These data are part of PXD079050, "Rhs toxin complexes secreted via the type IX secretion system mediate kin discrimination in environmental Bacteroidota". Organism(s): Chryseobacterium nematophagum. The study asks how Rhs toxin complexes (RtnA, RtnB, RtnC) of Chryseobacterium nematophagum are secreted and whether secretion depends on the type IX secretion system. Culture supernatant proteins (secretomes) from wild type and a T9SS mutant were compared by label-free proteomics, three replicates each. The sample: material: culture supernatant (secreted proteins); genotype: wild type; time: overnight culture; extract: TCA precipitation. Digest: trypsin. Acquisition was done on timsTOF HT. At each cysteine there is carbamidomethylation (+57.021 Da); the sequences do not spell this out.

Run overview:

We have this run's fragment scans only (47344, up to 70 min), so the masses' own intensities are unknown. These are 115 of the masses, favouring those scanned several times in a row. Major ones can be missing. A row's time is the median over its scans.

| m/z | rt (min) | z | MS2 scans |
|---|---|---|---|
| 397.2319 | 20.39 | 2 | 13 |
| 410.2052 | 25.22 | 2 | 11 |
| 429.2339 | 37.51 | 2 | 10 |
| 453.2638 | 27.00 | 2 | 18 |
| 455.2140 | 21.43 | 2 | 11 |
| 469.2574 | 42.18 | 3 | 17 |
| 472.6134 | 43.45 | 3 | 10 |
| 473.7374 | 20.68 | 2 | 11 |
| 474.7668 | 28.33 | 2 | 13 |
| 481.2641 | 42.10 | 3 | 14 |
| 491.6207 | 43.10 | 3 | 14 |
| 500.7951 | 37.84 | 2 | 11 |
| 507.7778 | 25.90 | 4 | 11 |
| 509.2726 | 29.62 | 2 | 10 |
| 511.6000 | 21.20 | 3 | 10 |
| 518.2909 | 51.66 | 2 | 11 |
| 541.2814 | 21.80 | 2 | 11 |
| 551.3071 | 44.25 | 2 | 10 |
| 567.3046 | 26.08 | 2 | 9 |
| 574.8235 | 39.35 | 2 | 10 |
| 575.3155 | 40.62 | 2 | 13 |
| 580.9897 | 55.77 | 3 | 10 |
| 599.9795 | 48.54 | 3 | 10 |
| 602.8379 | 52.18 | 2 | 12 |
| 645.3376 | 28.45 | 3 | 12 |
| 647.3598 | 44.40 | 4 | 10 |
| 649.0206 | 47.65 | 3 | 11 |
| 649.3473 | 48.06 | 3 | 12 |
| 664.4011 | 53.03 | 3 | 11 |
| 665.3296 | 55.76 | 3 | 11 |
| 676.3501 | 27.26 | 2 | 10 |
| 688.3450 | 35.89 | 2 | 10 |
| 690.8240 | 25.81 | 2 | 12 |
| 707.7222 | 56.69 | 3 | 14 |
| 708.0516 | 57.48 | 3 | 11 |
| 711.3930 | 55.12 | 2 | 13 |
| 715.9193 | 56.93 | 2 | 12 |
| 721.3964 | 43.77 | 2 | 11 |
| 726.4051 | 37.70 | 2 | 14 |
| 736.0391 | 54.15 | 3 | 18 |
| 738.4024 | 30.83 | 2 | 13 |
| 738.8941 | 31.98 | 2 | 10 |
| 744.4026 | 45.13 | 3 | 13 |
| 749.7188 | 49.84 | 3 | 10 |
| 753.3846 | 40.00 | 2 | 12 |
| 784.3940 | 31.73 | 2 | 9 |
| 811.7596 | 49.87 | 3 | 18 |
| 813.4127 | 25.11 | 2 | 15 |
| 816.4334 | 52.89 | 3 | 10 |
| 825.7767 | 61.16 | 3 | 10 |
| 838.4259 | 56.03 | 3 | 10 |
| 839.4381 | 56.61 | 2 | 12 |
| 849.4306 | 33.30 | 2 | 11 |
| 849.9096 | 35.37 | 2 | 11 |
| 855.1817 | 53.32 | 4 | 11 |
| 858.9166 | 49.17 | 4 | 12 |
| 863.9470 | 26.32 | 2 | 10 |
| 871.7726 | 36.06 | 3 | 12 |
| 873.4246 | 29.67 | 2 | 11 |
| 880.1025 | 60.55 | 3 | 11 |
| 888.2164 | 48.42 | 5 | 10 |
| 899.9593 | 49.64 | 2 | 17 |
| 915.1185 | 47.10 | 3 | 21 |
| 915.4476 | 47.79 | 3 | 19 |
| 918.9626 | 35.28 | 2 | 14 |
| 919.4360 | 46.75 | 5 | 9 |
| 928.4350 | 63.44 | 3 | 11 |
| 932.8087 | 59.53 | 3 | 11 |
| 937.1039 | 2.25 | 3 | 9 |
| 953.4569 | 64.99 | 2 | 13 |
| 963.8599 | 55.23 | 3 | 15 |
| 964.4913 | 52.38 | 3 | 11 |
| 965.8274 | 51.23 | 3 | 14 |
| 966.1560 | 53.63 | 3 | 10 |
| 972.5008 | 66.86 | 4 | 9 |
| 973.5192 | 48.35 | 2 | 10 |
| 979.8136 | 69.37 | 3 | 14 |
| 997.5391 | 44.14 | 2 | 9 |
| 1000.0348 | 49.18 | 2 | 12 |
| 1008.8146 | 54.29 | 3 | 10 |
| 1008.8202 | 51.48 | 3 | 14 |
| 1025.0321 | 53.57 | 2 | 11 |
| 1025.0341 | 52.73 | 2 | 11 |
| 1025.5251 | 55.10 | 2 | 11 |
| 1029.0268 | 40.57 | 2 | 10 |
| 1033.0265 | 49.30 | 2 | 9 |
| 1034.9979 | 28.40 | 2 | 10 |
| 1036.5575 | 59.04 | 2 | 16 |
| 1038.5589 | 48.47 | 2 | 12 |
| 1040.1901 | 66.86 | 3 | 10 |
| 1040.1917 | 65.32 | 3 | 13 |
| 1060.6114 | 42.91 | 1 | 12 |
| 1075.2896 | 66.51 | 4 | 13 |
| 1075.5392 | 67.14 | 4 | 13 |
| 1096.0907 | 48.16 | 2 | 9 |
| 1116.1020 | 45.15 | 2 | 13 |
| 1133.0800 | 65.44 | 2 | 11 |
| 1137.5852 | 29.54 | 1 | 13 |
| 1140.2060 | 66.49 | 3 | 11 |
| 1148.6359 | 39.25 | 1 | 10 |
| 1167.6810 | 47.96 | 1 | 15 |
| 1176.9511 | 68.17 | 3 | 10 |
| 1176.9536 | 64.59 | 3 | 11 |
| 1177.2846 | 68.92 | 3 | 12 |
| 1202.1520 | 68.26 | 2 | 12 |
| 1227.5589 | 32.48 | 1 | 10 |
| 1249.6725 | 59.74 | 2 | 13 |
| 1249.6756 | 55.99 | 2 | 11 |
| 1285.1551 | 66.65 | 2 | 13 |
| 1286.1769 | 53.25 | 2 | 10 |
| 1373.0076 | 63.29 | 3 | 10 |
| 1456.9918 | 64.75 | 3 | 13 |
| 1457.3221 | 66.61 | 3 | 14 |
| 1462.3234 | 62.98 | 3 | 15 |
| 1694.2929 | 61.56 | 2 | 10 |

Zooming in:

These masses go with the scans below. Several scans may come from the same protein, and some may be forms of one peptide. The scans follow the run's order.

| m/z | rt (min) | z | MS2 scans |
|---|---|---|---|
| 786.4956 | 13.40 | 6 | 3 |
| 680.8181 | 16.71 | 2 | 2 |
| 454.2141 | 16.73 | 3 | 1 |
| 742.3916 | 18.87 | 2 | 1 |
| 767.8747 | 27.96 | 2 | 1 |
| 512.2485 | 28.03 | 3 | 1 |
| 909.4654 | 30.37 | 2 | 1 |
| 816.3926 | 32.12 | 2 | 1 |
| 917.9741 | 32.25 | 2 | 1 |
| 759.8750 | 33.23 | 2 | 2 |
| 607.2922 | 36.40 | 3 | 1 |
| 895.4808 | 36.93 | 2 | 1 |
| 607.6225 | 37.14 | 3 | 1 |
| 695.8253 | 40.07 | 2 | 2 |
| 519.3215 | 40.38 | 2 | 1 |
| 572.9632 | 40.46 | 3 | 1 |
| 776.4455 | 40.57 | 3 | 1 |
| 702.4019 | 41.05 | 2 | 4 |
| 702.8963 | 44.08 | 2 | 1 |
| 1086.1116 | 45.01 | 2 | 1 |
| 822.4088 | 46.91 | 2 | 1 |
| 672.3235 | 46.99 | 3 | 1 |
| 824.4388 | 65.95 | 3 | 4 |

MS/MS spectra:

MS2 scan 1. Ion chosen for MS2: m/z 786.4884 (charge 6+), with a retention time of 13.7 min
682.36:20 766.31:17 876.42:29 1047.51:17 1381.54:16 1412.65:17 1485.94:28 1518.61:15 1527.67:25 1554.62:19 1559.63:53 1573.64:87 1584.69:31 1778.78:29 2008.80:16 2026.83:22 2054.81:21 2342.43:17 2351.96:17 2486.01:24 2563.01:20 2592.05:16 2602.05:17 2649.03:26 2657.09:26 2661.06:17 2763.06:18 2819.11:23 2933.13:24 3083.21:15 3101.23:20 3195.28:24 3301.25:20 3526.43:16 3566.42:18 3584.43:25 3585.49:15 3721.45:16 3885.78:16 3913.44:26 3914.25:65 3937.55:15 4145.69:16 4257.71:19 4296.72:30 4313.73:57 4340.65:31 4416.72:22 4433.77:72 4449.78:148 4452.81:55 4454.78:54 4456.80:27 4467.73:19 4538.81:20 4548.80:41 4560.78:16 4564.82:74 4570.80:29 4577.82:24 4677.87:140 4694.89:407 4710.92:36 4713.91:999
Best match: not identified

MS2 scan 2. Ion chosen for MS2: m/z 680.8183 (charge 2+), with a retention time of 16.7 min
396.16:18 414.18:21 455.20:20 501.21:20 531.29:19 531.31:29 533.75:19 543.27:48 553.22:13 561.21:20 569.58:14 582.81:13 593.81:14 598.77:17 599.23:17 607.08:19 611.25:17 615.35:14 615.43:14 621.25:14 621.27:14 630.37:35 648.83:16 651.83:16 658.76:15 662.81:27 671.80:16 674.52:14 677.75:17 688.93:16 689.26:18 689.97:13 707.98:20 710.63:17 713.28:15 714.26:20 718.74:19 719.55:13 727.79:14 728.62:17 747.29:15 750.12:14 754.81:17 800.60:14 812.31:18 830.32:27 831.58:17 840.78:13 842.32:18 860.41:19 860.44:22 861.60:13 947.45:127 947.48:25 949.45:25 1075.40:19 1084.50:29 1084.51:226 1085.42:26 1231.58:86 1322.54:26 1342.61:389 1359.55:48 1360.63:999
Best match: EFHSDDVKNNR
Estimated probability: 99%
Alternatives: -
Protein: 3-hydroxyacyl-CoA dehydrogenase/enoyl-CoA hydratase family protein (D1632_10440, A0A3M7LD80)
Fragment matches:
396.16,b3-H2O
414.18,b3
501.21,b4
531.29,y4
533.75,y9-H2O^2+
630.37,y5
812.31,b7-H2O
830.32,b7
860.41,y7
947.45,y8
1084.51,y9
1231.58,y10
1360.63,precursor

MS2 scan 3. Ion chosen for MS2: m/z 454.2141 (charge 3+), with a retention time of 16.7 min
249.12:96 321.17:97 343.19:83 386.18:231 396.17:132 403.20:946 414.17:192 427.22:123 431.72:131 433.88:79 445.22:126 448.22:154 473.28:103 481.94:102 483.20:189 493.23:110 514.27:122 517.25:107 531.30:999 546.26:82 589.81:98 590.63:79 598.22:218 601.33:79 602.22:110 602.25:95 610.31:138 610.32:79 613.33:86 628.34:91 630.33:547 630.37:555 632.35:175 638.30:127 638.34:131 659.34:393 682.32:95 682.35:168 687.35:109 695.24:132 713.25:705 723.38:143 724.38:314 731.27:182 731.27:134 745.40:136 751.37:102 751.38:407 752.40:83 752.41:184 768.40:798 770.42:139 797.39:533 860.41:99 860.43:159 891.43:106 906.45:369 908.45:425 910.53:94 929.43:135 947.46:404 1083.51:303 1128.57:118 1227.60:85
The same neutral mass as scan 2, in a different charge state and at about the same time. Shared peaks include scan 2's b3, y4, y5, y7 and y8.
Best match: EFHSDDVKNNR
Estimated probability: 99%
Alternatives: -
Protein: 3-hydroxyacyl-CoA dehydrogenase/enoyl-CoA hydratase family protein (D1632_10440, A0A3M7LD80)
Fragment matches:
249.12,a2
396.17,b3-H2O
403.20,y3
414.17,b3
483.20,b4-H2O
514.27,y4-NH3
531.30,y4
598.22,b5-H2O
630.37,y5
713.25,b6-H2O
731.27,b6
745.40,y6
860.43,y7
929.43,y8-H2O
947.46,y8

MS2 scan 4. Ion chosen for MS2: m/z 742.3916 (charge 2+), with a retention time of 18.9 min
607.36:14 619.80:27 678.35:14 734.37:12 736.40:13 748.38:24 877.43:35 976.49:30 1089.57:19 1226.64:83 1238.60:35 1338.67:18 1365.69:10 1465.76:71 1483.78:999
Best match: KEHLVEATNTDVK
Estimated probability: 75%
Alternatives: -
Fragment matches:
607.36,b5
619.80,b11^2+
678.35,y12^2+
736.40,b6
748.38,y7
877.43,y8
976.49,y9
1089.57,y10
1226.64,y11
1238.60,b11
1483.78,precursor

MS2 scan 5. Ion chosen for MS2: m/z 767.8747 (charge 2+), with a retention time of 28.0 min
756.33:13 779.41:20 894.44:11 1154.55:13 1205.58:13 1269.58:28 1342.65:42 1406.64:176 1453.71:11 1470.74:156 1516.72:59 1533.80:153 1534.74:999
Best match: KHDLM(+15.99)DFTIENR
Estimated probability: 90%
Alternatives: -
Protein: T9SS C-terminal target domain-containing protein (D1632_13320, A0A3M7L755)
Fragment matches:
756.33,b6
779.41,y6
894.44,y7
1154.55,y9
1205.58,y10-CH4SO
1269.58,y10
1342.65,y11-CH4SO
1406.64,y11
1534.74,precursor

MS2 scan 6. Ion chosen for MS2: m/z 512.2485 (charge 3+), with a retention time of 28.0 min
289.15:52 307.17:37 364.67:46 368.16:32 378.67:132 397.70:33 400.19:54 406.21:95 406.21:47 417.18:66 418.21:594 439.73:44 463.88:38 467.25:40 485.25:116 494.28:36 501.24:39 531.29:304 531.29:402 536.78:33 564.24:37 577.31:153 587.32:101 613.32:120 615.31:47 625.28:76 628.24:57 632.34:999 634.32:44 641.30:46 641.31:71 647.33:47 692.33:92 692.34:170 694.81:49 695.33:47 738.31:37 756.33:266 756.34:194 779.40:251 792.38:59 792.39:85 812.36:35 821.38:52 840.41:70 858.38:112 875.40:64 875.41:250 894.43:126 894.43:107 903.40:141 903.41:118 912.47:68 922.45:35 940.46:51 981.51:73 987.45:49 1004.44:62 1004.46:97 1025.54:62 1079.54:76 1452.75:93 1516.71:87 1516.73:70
Same neutral mass as scan 5, at another charge and at about the same time. Recurring here: scan 5's b6, y6 and y7.
Best match: KHDLM(+15.99)DFTIENR
Estimated probability: 99%
Alternatives: -
Protein: T9SS C-terminal target domain-containing protein (D1632_13320, A0A3M7L755)
Fragment matches:
378.67,b6^2+
400.19,y3-H2O
418.21,y3
494.28,b4
531.29,y4
577.31,b5-CH4SO
615.31,y5-NH3
632.34,y5
641.31,b5
692.34,b6-CH4SO
694.81,y11-H2O^2+
738.31,b6-H2O
756.33,b6
779.40,y6
875.41,a7
894.43,y7
903.40,b7
940.46,b8-CH4SO
1004.44,b8

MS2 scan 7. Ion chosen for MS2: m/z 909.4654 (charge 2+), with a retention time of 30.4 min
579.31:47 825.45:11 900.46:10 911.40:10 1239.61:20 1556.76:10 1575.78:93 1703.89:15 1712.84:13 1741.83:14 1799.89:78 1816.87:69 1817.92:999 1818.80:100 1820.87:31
Best match: NKHQIENEVFPSTFK
Estimated probability: 90%
Alternatives: -
Protein: NUDIX domain-containing protein (D1632_07910, A0A3M7LDI6)
Fragment matches:
579.31,y5
825.45,y7
900.46,precursor-H2O^2+
1239.61,b10
1575.78,y13
1703.89,y14
1817.92,precursor

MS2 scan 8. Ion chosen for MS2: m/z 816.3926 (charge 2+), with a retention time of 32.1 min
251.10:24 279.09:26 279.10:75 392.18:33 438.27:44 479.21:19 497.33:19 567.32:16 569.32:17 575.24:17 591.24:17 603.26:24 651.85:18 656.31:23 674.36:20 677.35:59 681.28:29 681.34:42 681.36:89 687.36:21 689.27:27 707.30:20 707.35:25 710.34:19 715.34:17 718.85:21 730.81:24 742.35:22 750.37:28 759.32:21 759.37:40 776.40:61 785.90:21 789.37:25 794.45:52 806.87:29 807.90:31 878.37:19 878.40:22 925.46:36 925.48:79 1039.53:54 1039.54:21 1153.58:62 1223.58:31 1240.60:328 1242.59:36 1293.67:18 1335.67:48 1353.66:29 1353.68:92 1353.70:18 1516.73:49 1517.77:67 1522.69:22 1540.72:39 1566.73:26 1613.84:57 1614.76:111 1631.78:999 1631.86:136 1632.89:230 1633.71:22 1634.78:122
Best match: DYISNNMINEYKK
Estimated probability: 99%
Alternatives: -
Protein: T9SS C-terminal target domain-containing protein (D1632_13320, A0A3M7L755)
Fragment matches:
251.10,a2
279.10,b2
392.18,b3
438.27,y3
479.21,b4
567.32,y4
575.24,b5-H2O
677.35,y11^2+
681.36,y5
707.30,b6
750.37,y12-NH3^2+
794.45,y6
925.48,y7
1039.53,y8
1153.58,y9
1223.58,y10-NH3
1240.60,y10
1335.67,y11-H2O
1353.68,y11
1631.78,precursor

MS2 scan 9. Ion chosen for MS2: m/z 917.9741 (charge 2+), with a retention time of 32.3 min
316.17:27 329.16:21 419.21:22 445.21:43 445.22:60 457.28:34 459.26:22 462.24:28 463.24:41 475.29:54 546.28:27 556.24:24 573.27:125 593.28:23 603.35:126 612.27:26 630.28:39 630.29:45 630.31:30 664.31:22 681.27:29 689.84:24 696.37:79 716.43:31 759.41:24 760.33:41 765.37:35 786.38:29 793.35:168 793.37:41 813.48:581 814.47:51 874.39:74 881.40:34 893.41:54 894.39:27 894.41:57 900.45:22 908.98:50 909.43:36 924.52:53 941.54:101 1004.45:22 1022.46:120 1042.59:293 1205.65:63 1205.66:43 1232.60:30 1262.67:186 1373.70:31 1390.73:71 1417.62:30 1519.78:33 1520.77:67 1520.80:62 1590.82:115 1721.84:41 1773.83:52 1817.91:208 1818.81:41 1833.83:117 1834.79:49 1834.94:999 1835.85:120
Best match: LMAEQGYTQPIQQTVK
Estimated probability: 99%
Alternatives: -
Protein: 3-hydroxyacyl-CoA dehydrogenase/enoyl-CoA hydratase family protein (D1632_10440, A0A3M7LD80)
Fragment matches:
316.17,b3
445.21,b4
457.28,y4-H2O
475.29,y4
556.24,b5-NH3
573.27,b5
603.35,y5
612.27,b6-H2O
630.29,b6
716.43,y6
793.35,b7
813.48,y7
894.41,b8
924.52,y8-NH3
941.54,y8
1004.45,b9-H2O
1022.46,b9
1042.59,y9
1205.65,y10
1232.60,b11
1262.67,y11
1373.70,y12-NH3
1390.73,y12
1519.78,y13
1590.82,y14
1721.84,y15
1834.94,precursor

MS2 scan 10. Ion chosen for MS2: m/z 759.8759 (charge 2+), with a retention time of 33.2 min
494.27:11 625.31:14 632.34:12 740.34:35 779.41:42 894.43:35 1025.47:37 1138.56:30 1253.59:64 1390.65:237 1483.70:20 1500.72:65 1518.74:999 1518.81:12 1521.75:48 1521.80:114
Against scan 6, the neutral mass is about 15.99 Da lighter. Shared peaks include that scan's b4, y5, y6 and y7. Moved by the same mass: scan 6's b5 to 625.31, b6 to 740.34.
Best match: KHDLMDFTIENR
Estimated probability: 99%
Alternatives: -
Protein: T9SS C-terminal target domain-containing protein (D1632_13320, A0A3M7L755)
Fragment matches:
494.27,b4
625.31,b5
632.34,y5
740.34,b6
779.41,y6
894.43,y7
1025.47,y8
1138.56,y9
1253.59,y10
1390.65,y11
1518.74,precursor

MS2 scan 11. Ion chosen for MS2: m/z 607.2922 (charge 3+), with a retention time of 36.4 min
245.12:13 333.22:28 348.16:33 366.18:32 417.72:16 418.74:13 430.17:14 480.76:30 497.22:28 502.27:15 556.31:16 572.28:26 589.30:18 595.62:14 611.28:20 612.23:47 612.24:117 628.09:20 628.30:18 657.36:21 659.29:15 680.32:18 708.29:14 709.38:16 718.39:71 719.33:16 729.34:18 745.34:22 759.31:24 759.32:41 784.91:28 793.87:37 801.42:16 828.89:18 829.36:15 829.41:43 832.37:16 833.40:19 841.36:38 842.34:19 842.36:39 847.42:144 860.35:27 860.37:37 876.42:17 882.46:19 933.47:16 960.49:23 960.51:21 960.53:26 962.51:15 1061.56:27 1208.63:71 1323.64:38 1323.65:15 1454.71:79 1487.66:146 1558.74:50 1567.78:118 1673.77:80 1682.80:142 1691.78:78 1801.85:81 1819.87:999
Best match: HDLMDFTIENRDVSK
Estimated probability: 99%
Alternatives: -
Protein: T9SS C-terminal target domain-containing protein (D1632_13320, A0A3M7L755)
Fragment matches:
333.22,y3
348.16,b3-H2O
366.18,b3
480.76,y8^2+
497.22,b4
612.24,b5
718.39,y6
719.33,y12-NH3^2+
759.31,b6
793.87,b13^2+
829.41,y7-H2O
832.37,a7
833.40,y14-NH3^2+
842.36,b7-H2O
847.42,y7
860.37,b7
960.51,y8
1061.56,y9
1208.63,y10
1323.65,y11
1454.71,y12
1487.66,b12
1567.78,y13
1673.77,b14
1682.80,y14
1819.87,precursor

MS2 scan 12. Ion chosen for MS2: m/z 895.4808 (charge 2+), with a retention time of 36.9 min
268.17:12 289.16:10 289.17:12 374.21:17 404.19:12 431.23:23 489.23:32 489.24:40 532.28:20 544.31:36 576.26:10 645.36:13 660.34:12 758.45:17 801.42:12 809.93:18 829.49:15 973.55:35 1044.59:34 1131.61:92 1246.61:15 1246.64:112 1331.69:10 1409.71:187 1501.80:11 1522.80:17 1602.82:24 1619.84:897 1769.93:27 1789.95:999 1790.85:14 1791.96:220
Best match: GIPIYN(+0.98)SAGSALIKDNR
Estimated probability: 99%
Alternatives: -
Protein: T9SS C-terminal target domain-containing protein (D1632_13320, A0A3M7L755)
Fragment matches:
268.17,b3
289.16,y2
374.21,int(PIY)
404.19,y3
489.23,int(PIYN(+0.98))
532.28,y4
544.31,b5
645.36,y5
758.45,y6
801.42,y15-H2O^2+
829.49,y7
973.55,y9
1044.59,y10
1131.61,y11
1246.64,y12
1409.71,y13
1501.80,b15
1522.80,y14
1602.82,y15-NH3
1619.84,y15
1789.95,precursor

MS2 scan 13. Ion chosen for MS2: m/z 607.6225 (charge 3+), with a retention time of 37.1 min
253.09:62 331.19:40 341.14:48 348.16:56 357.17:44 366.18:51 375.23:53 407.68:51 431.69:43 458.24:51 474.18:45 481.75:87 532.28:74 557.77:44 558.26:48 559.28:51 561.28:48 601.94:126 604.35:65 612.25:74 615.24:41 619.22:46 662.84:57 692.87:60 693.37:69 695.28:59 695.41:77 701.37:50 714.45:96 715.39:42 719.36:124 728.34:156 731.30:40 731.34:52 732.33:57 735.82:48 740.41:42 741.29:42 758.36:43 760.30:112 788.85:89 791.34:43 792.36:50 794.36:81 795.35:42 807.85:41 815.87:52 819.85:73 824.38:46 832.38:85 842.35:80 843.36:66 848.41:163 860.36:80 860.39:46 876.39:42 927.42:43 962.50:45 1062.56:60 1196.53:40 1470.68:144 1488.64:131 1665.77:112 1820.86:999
Relative to scan 11, the neutral mass is about 0.99 Da heavier. The peaks in common include that scan's b3, b5 and b7. Shifted by that mass, divided by the ion's charge: that scan's b12 to 1488.64, b13^2+ to 794.36, y6 to 719.36, y7 to 848.41, y9 to 1062.56.
Best match: HDLMDFTIEN(+0.98)RDVSK
Estimated probability: 98%
Alternatives: -
Protein: T9SS C-terminal target domain-containing protein (D1632_13320, A0A3M7L755)
Fragment matches:
253.09,b2
348.16,b3-H2O
366.18,b3
458.24,int(RDVS)
601.94,precursor-NH3^3+
604.35,y5
612.25,b5
701.37,y6-H2O
719.36,y6
728.34,y12^2+
735.82,b12-H2O^2+
794.36,b13^2+
842.35,b7-H2O
848.41,y7
860.36,b7
1062.56,y9
1488.64,b12
1665.77,y14-H2O
1820.86,precursor

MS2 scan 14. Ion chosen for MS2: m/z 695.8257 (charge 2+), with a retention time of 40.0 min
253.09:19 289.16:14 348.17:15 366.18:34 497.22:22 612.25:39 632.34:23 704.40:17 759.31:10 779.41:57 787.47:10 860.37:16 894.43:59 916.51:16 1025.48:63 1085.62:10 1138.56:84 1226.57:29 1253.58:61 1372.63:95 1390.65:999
Against scan 10, this peptide measures about 128.10 Da lighter. Recurring here: that scan's y5, y6, y7, y8, y9 and y10. Moved by the same mass: scan 10's b4 to 366.18 (b3 here), b5 to 497.22 (b4 here), b6 to 612.25 (b5 here).
Best match: HDLMDFTIENR
Estimated probability: 99%
Alternatives: -
Protein: T9SS C-terminal target domain-containing protein (D1632_13320, A0A3M7L755)
Fragment matches:
253.09,b2
289.16,y2
348.17,b3-H2O
366.18,b3
497.22,b4
612.25,b5
632.34,y5
759.31,b6
779.41,y6
860.37,b7
894.43,y7
1025.48,y8
1138.56,y9
1253.58,y10
1390.65,precursor

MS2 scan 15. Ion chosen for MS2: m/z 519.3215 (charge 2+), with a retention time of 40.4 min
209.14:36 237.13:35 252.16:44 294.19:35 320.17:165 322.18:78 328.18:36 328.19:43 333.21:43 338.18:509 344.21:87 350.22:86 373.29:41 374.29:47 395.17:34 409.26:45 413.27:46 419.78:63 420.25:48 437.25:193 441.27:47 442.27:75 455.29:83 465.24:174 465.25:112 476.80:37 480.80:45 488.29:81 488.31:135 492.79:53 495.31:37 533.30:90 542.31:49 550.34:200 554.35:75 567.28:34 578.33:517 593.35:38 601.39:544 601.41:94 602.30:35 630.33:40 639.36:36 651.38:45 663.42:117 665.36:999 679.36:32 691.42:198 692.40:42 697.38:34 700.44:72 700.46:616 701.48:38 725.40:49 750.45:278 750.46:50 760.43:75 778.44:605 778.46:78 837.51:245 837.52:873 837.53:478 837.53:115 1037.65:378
Best match: SLHVIDLIK
Estimated probability: 99%
Alternatives: -
Protein: DUF937 domain-containing protein (D1631_13205, A0A3M7TJI8)
Fragment matches:
320.17,b3-H2O
328.19,int(VID)
338.18,b3
350.22,int(LHV)
373.29,y3
409.26,a4
437.25,b4
455.29,int(IDLI)
488.31,y4
550.34,b5
601.39,y5
665.36,b6
700.46,y6
750.45,a7
760.43,b7-H2O
778.44,b7
837.52,y7

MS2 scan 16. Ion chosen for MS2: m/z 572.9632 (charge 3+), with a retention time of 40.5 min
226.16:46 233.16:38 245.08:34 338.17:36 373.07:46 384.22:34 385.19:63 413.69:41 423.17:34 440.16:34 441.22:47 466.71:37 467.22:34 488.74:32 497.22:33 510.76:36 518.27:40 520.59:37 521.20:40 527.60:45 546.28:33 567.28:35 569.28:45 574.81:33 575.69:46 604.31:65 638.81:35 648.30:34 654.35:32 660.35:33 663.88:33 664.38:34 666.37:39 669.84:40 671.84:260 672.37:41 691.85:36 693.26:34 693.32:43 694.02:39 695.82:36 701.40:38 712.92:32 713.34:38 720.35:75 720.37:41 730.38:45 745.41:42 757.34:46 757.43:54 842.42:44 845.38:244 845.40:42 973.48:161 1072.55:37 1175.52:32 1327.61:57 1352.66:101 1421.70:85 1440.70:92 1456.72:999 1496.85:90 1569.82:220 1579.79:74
Best match: FLNGNVVKFQ(+0.98)QMYK
Estimated probability: 95%
Alternatives: -
Protein: T9SS C-terminal target domain-containing protein (D1632_13320, A0A3M7L755)
Fragment matches:
233.16,a2
385.19,int(NGNV)
423.17,int(QMY)
441.22,y3
567.28,precursor-NH3^3+
569.28,y4
574.81,b10^2+
671.84,y11^2+
720.35,y12-NH3^2+
845.38,y6
973.48,y7
1072.55,y8
1456.72,y12
1569.82,y13

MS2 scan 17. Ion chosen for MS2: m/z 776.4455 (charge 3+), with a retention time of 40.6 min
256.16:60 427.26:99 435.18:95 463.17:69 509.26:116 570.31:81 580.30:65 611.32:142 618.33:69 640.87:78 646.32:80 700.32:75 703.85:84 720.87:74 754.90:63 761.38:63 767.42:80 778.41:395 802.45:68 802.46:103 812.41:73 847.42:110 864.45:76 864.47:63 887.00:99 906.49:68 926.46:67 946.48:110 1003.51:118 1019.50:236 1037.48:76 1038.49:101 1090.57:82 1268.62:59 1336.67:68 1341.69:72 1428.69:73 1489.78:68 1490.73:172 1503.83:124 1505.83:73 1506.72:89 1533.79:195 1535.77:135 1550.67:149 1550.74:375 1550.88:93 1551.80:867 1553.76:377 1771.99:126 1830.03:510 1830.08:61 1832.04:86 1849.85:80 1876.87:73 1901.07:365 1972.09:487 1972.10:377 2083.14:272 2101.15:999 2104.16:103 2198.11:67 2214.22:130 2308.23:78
Best match: IIEAAGGIVNNENKDILFIKR
Estimated probability: 90%
Alternatives: -
Protein: NUDIX domain-containing protein (D1632_07910, A0A3M7LDI6)
Fragment matches:
427.26,b4
761.38,b15-NH3^2+
887.00,y15^2+
1503.83,y12
1830.03,y16
1901.07,y17
1972.09,y18
2083.14,y19-H2O
2101.15,y19
2214.22,y20

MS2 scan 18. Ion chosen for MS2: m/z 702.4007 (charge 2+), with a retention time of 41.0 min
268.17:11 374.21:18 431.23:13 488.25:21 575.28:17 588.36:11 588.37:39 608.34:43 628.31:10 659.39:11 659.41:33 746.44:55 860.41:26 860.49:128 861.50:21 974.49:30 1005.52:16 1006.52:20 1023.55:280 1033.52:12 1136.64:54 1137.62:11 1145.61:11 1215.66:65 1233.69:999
Against scan 12, the neutral mass is about 386.16 Da lighter. The peaks in common include scan 12's b3. Shifted by that mass: that scan's y12 to 860.49 (y9 here), y13 to 1023.55 (y10 here), y14 to 1136.64 (y11 here), y15 to 1233.69 (y12 here).
Best match: GIPIYNSAGSALIK
Estimated probability: 99%
Alternatives: -
Protein: T9SS C-terminal target domain-containing protein (D1632_13320, A0A3M7L755)
Fragment matches:
268.17,b3
374.21,int(PIY)
488.25,int(PIYN)
575.28,int(PIYNS)
588.37,y6
608.34,y12-H2O^2+
659.41,y7
746.44,y8
860.49,y9
1006.52,y10-NH3
1023.55,y10
1136.64,y11
1233.69,y12

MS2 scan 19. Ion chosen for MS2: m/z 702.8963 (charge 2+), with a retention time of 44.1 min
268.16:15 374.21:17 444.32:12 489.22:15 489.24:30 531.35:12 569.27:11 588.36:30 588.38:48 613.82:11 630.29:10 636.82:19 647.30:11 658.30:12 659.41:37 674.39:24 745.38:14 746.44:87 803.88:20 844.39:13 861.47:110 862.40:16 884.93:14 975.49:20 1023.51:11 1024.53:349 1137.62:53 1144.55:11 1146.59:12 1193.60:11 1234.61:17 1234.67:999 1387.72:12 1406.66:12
Compared with scan 18, the neutral mass is about 0.99 Da heavier. Shared peaks include that scan's b3, y6, y7 and y8. Shifted by that mass: that scan's y9 to 861.47, y10 to 1024.53, y11 to 1137.62, y12 to 1234.67.
Best match: GIPIYN(+0.98)SAGSALIK
Estimated probability: 99%
Alternatives: -
Protein: T9SS C-terminal target domain-containing protein (D1632_13320, A0A3M7L755)
Fragment matches:
268.16,b3
374.21,int(PIY)
444.32,y4
531.35,y5
588.38,y6
647.30,int(PIYN(+0.98)SA)
659.41,y7
674.39,y13^2+
746.44,y8
861.47,y9
1024.53,y10
1137.62,y11
1234.67,y12

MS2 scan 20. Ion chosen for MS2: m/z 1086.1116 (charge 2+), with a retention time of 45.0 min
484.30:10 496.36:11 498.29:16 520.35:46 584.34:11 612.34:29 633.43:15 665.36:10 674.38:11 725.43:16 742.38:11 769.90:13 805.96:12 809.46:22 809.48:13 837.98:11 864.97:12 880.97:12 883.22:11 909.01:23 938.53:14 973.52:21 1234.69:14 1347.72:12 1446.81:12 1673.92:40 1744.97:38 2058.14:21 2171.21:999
Against scan 17, the neutral mass is about 156.11 Da lighter. Shifted by that mass: that scan's y12 to 1347.72 (y11 here), y16 to 1673.92 (y15 here), y17 to 1744.97 (y16 here), y20 to 2058.14 (y19 here).
Best match: IIEAAGGIVNNENKDILFIK
Estimated probability: 90%
Alternatives: -
Protein: NUDIX domain-containing protein (D1632_07910, A0A3M7LDI6)
Fragment matches:
498.29,b5
520.35,y4
584.34,a7
612.34,b7
633.43,y5
665.36,y11-H2O^2+
674.38,y11^2+
725.43,b8
769.90,b15^2+
938.53,b10
1347.72,y11
1446.81,y12
1673.92,y15
1744.97,y16
2058.14,y19
2171.21,precursor

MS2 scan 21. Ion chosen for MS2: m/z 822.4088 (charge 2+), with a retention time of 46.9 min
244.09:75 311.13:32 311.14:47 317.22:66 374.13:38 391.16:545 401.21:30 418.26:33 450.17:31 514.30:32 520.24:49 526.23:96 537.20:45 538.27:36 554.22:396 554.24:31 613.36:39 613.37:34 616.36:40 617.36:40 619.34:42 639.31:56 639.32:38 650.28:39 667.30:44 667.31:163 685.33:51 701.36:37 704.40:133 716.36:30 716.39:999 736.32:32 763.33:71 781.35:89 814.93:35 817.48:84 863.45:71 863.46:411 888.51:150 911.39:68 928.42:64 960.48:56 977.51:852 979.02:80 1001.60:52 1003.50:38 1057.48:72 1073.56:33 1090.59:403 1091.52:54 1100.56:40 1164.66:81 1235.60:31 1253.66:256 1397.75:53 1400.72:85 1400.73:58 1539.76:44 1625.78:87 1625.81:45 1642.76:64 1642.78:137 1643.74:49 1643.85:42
Best match: NEFYINFPSNTIGK
Estimated probability: 99%
Alternatives: -
Protein: a variant or close relative of T9SS C-terminal target domain-containing protein (D1632_13320, A0A3M7L755)
Fragment matches:
244.09,b2
317.22,y3
374.13,b3-NH3
391.16,b3
418.26,y4
514.30,y5-H2O
526.23,a4
537.20,b4-NH3
538.27,int(FYIN)
554.22,b4
619.34,y6
639.31,a5
650.28,b5-NH3
667.31,b5
716.39,y7
763.33,b6-H2O
781.35,b6
863.46,y8
911.39,b7-NH3
928.42,b7
960.48,y9-NH3
977.51,y9
1073.56,y10-NH3
1090.59,y10
1253.66,y11
1400.72,y12

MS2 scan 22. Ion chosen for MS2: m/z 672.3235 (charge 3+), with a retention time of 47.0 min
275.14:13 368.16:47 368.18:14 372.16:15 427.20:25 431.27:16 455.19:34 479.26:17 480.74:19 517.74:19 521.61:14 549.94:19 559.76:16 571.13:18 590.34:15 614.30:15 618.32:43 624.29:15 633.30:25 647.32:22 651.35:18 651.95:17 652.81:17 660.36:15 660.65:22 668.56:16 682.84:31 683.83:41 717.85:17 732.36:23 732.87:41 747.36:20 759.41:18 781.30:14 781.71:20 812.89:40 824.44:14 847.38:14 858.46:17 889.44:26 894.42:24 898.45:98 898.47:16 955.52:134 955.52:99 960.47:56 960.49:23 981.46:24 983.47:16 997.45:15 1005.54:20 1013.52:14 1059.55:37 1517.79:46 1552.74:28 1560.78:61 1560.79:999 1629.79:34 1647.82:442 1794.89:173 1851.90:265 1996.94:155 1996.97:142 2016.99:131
Best match: YGFSPVVFHSFQ(+0.98)TVGGER
Estimated probability: 99%
Alternatives: -
Protein: Amidinotransferase (D1632_04125, A0A3M7LEJ5)
Fragment matches:
368.16,b3
427.20,a4
455.19,b4
559.76,y10^2+
618.32,y6
624.29,y11-H2O^2+
633.30,y11^2+
682.84,y12^2+
732.36,y13^2+
747.36,y7
889.44,y16-NH3^2+
894.42,y8
981.46,y9
1560.78,y14
1629.79,y15-H2O
1647.82,y15
1794.89,y16
1851.90,y17

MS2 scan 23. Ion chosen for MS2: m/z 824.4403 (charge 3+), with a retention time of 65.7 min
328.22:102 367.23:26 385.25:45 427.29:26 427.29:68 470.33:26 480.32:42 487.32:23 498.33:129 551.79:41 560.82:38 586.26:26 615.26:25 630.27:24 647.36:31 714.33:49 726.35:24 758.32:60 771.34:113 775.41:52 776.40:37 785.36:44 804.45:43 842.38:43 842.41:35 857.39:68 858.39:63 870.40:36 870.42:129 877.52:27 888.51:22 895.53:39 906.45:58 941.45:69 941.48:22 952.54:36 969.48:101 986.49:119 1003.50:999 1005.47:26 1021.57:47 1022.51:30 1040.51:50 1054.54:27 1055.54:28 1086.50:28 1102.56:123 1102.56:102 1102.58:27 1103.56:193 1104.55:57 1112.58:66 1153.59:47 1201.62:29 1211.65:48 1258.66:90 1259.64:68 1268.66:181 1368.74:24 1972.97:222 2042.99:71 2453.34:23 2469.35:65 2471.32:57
Best match: no confident match
Several fragments fit a peptide of similar m/z: TLIVAPQTAGCVGVVPMQCLQVK/3 at m/z 823.76, with b3 328.22, b4 427.29, y4 487.32, b5 498.33, y5 647.36, y6 775.41, b9 895.53, y7 906.45, b10 952.54, y9 1102.58, b11 1112.58, b12 1211.65, y11 1258.66, b13 1268.66

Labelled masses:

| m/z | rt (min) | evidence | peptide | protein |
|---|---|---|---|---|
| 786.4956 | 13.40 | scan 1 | not assigned | - |
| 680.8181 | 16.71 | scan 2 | EFHSDDVKNNR | 3-hydroxyacyl-CoA dehydrogenase/enoyl-CoA hydratase family protein (A0A3M7LD80) |
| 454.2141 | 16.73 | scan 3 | EFHSDDVKNNR | 3-hydroxyacyl-CoA dehydrogenase/enoyl-CoA hydratase family protein (A0A3M7LD80) |
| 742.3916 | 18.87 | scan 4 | KEHLVEATNTDVK (uncertain) | - |
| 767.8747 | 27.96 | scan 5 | KHDLM(+15.99)DFTIENR | T9SS C-terminal target domain-containing protein (A0A3M7L755) |
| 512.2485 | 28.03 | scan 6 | KHDLM(+15.99)DFTIENR | T9SS C-terminal target domain-containing protein (A0A3M7L755) |
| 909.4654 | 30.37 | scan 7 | NKHQIENEVFPSTFK | NUDIX domain-containing protein (A0A3M7LDI6) |
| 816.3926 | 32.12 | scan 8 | DYISNNMINEYKK | T9SS C-terminal target domain-containing protein (A0A3M7L755) |
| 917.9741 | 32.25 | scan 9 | LMAEQGYTQPIQQTVK | 3-hydroxyacyl-CoA dehydrogenase/enoyl-CoA hydratase family protein (A0A3M7LD80) |
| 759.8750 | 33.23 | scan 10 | KHDLMDFTIENR | T9SS C-terminal target domain-containing protein (A0A3M7L755) |
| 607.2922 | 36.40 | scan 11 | HDLMDFTIENRDVSK | T9SS C-terminal target domain-containing protein (A0A3M7L755) |
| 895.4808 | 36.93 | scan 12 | GIPIYN(+0.98)SAGSALIKDNR | T9SS C-terminal target domain-containing protein (A0A3M7L755) |
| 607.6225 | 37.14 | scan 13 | HDLMDFTIEN(+0.98)RDVSK | T9SS C-terminal target domain-containing protein (A0A3M7L755) |
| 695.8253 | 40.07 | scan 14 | HDLMDFTIENR | T9SS C-terminal target domain-containing protein (A0A3M7L755) |
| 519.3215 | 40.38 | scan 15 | SLHVIDLIK | DUF937 domain-containing protein (A0A3M7TJI8) |
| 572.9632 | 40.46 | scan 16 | FLNGNVVKFQ(+0.98)QMYK | T9SS C-terminal target domain-containing protein (A0A3M7L755) |
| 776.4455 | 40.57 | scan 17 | IIEAAGGIVNNENKDILFIKR | NUDIX domain-containing protein (A0A3M7LDI6) |
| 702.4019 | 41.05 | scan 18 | GIPIYNSAGSALIK | T9SS C-terminal target domain-containing protein (A0A3M7L755) |
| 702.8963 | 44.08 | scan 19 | GIPIYN(+0.98)SAGSALIK | T9SS C-terminal target domain-containing protein (A0A3M7L755) |
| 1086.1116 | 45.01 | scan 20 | IIEAAGGIVNNENKDILFIK | NUDIX domain-containing protein (A0A3M7LDI6) |
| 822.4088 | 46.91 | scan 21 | NEFYINFPSNTIGK | a variant or close relative of T9SS C-terminal target domain-containing protein (A0A3M7L755) |
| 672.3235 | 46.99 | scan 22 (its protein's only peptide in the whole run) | YGFSPVVFHSFQ(+0.98)TVGGER | Amidinotransferase (A0A3M7LEJ5) (rests on one peptide) |
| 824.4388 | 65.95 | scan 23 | not assigned | - |

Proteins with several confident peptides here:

- Scans 2, 3 and 9: 2 peptides of 3-hydroxyacyl-CoA dehydrogenase/enoyl-CoA hydratase family protein (D1632_10440, A0A3M7LD80). These scans cover residues 639-649 and 699-714 of its 801 residues.
- Scans 5, 6, 8, 10, 11, 12, 13, 14, 16, 18, 19 and 21: 8 peptides of T9SS C-terminal target domain-containing protein (D1632_13320, A0A3M7L755) or of its close relatives.
- Scans 7, 17 and 20: 3 peptides of NUDIX domain-containing protein (D1632_07910, A0A3M7LDI6). These scans cover residues 67-87 and 174-188 of its 202 residues.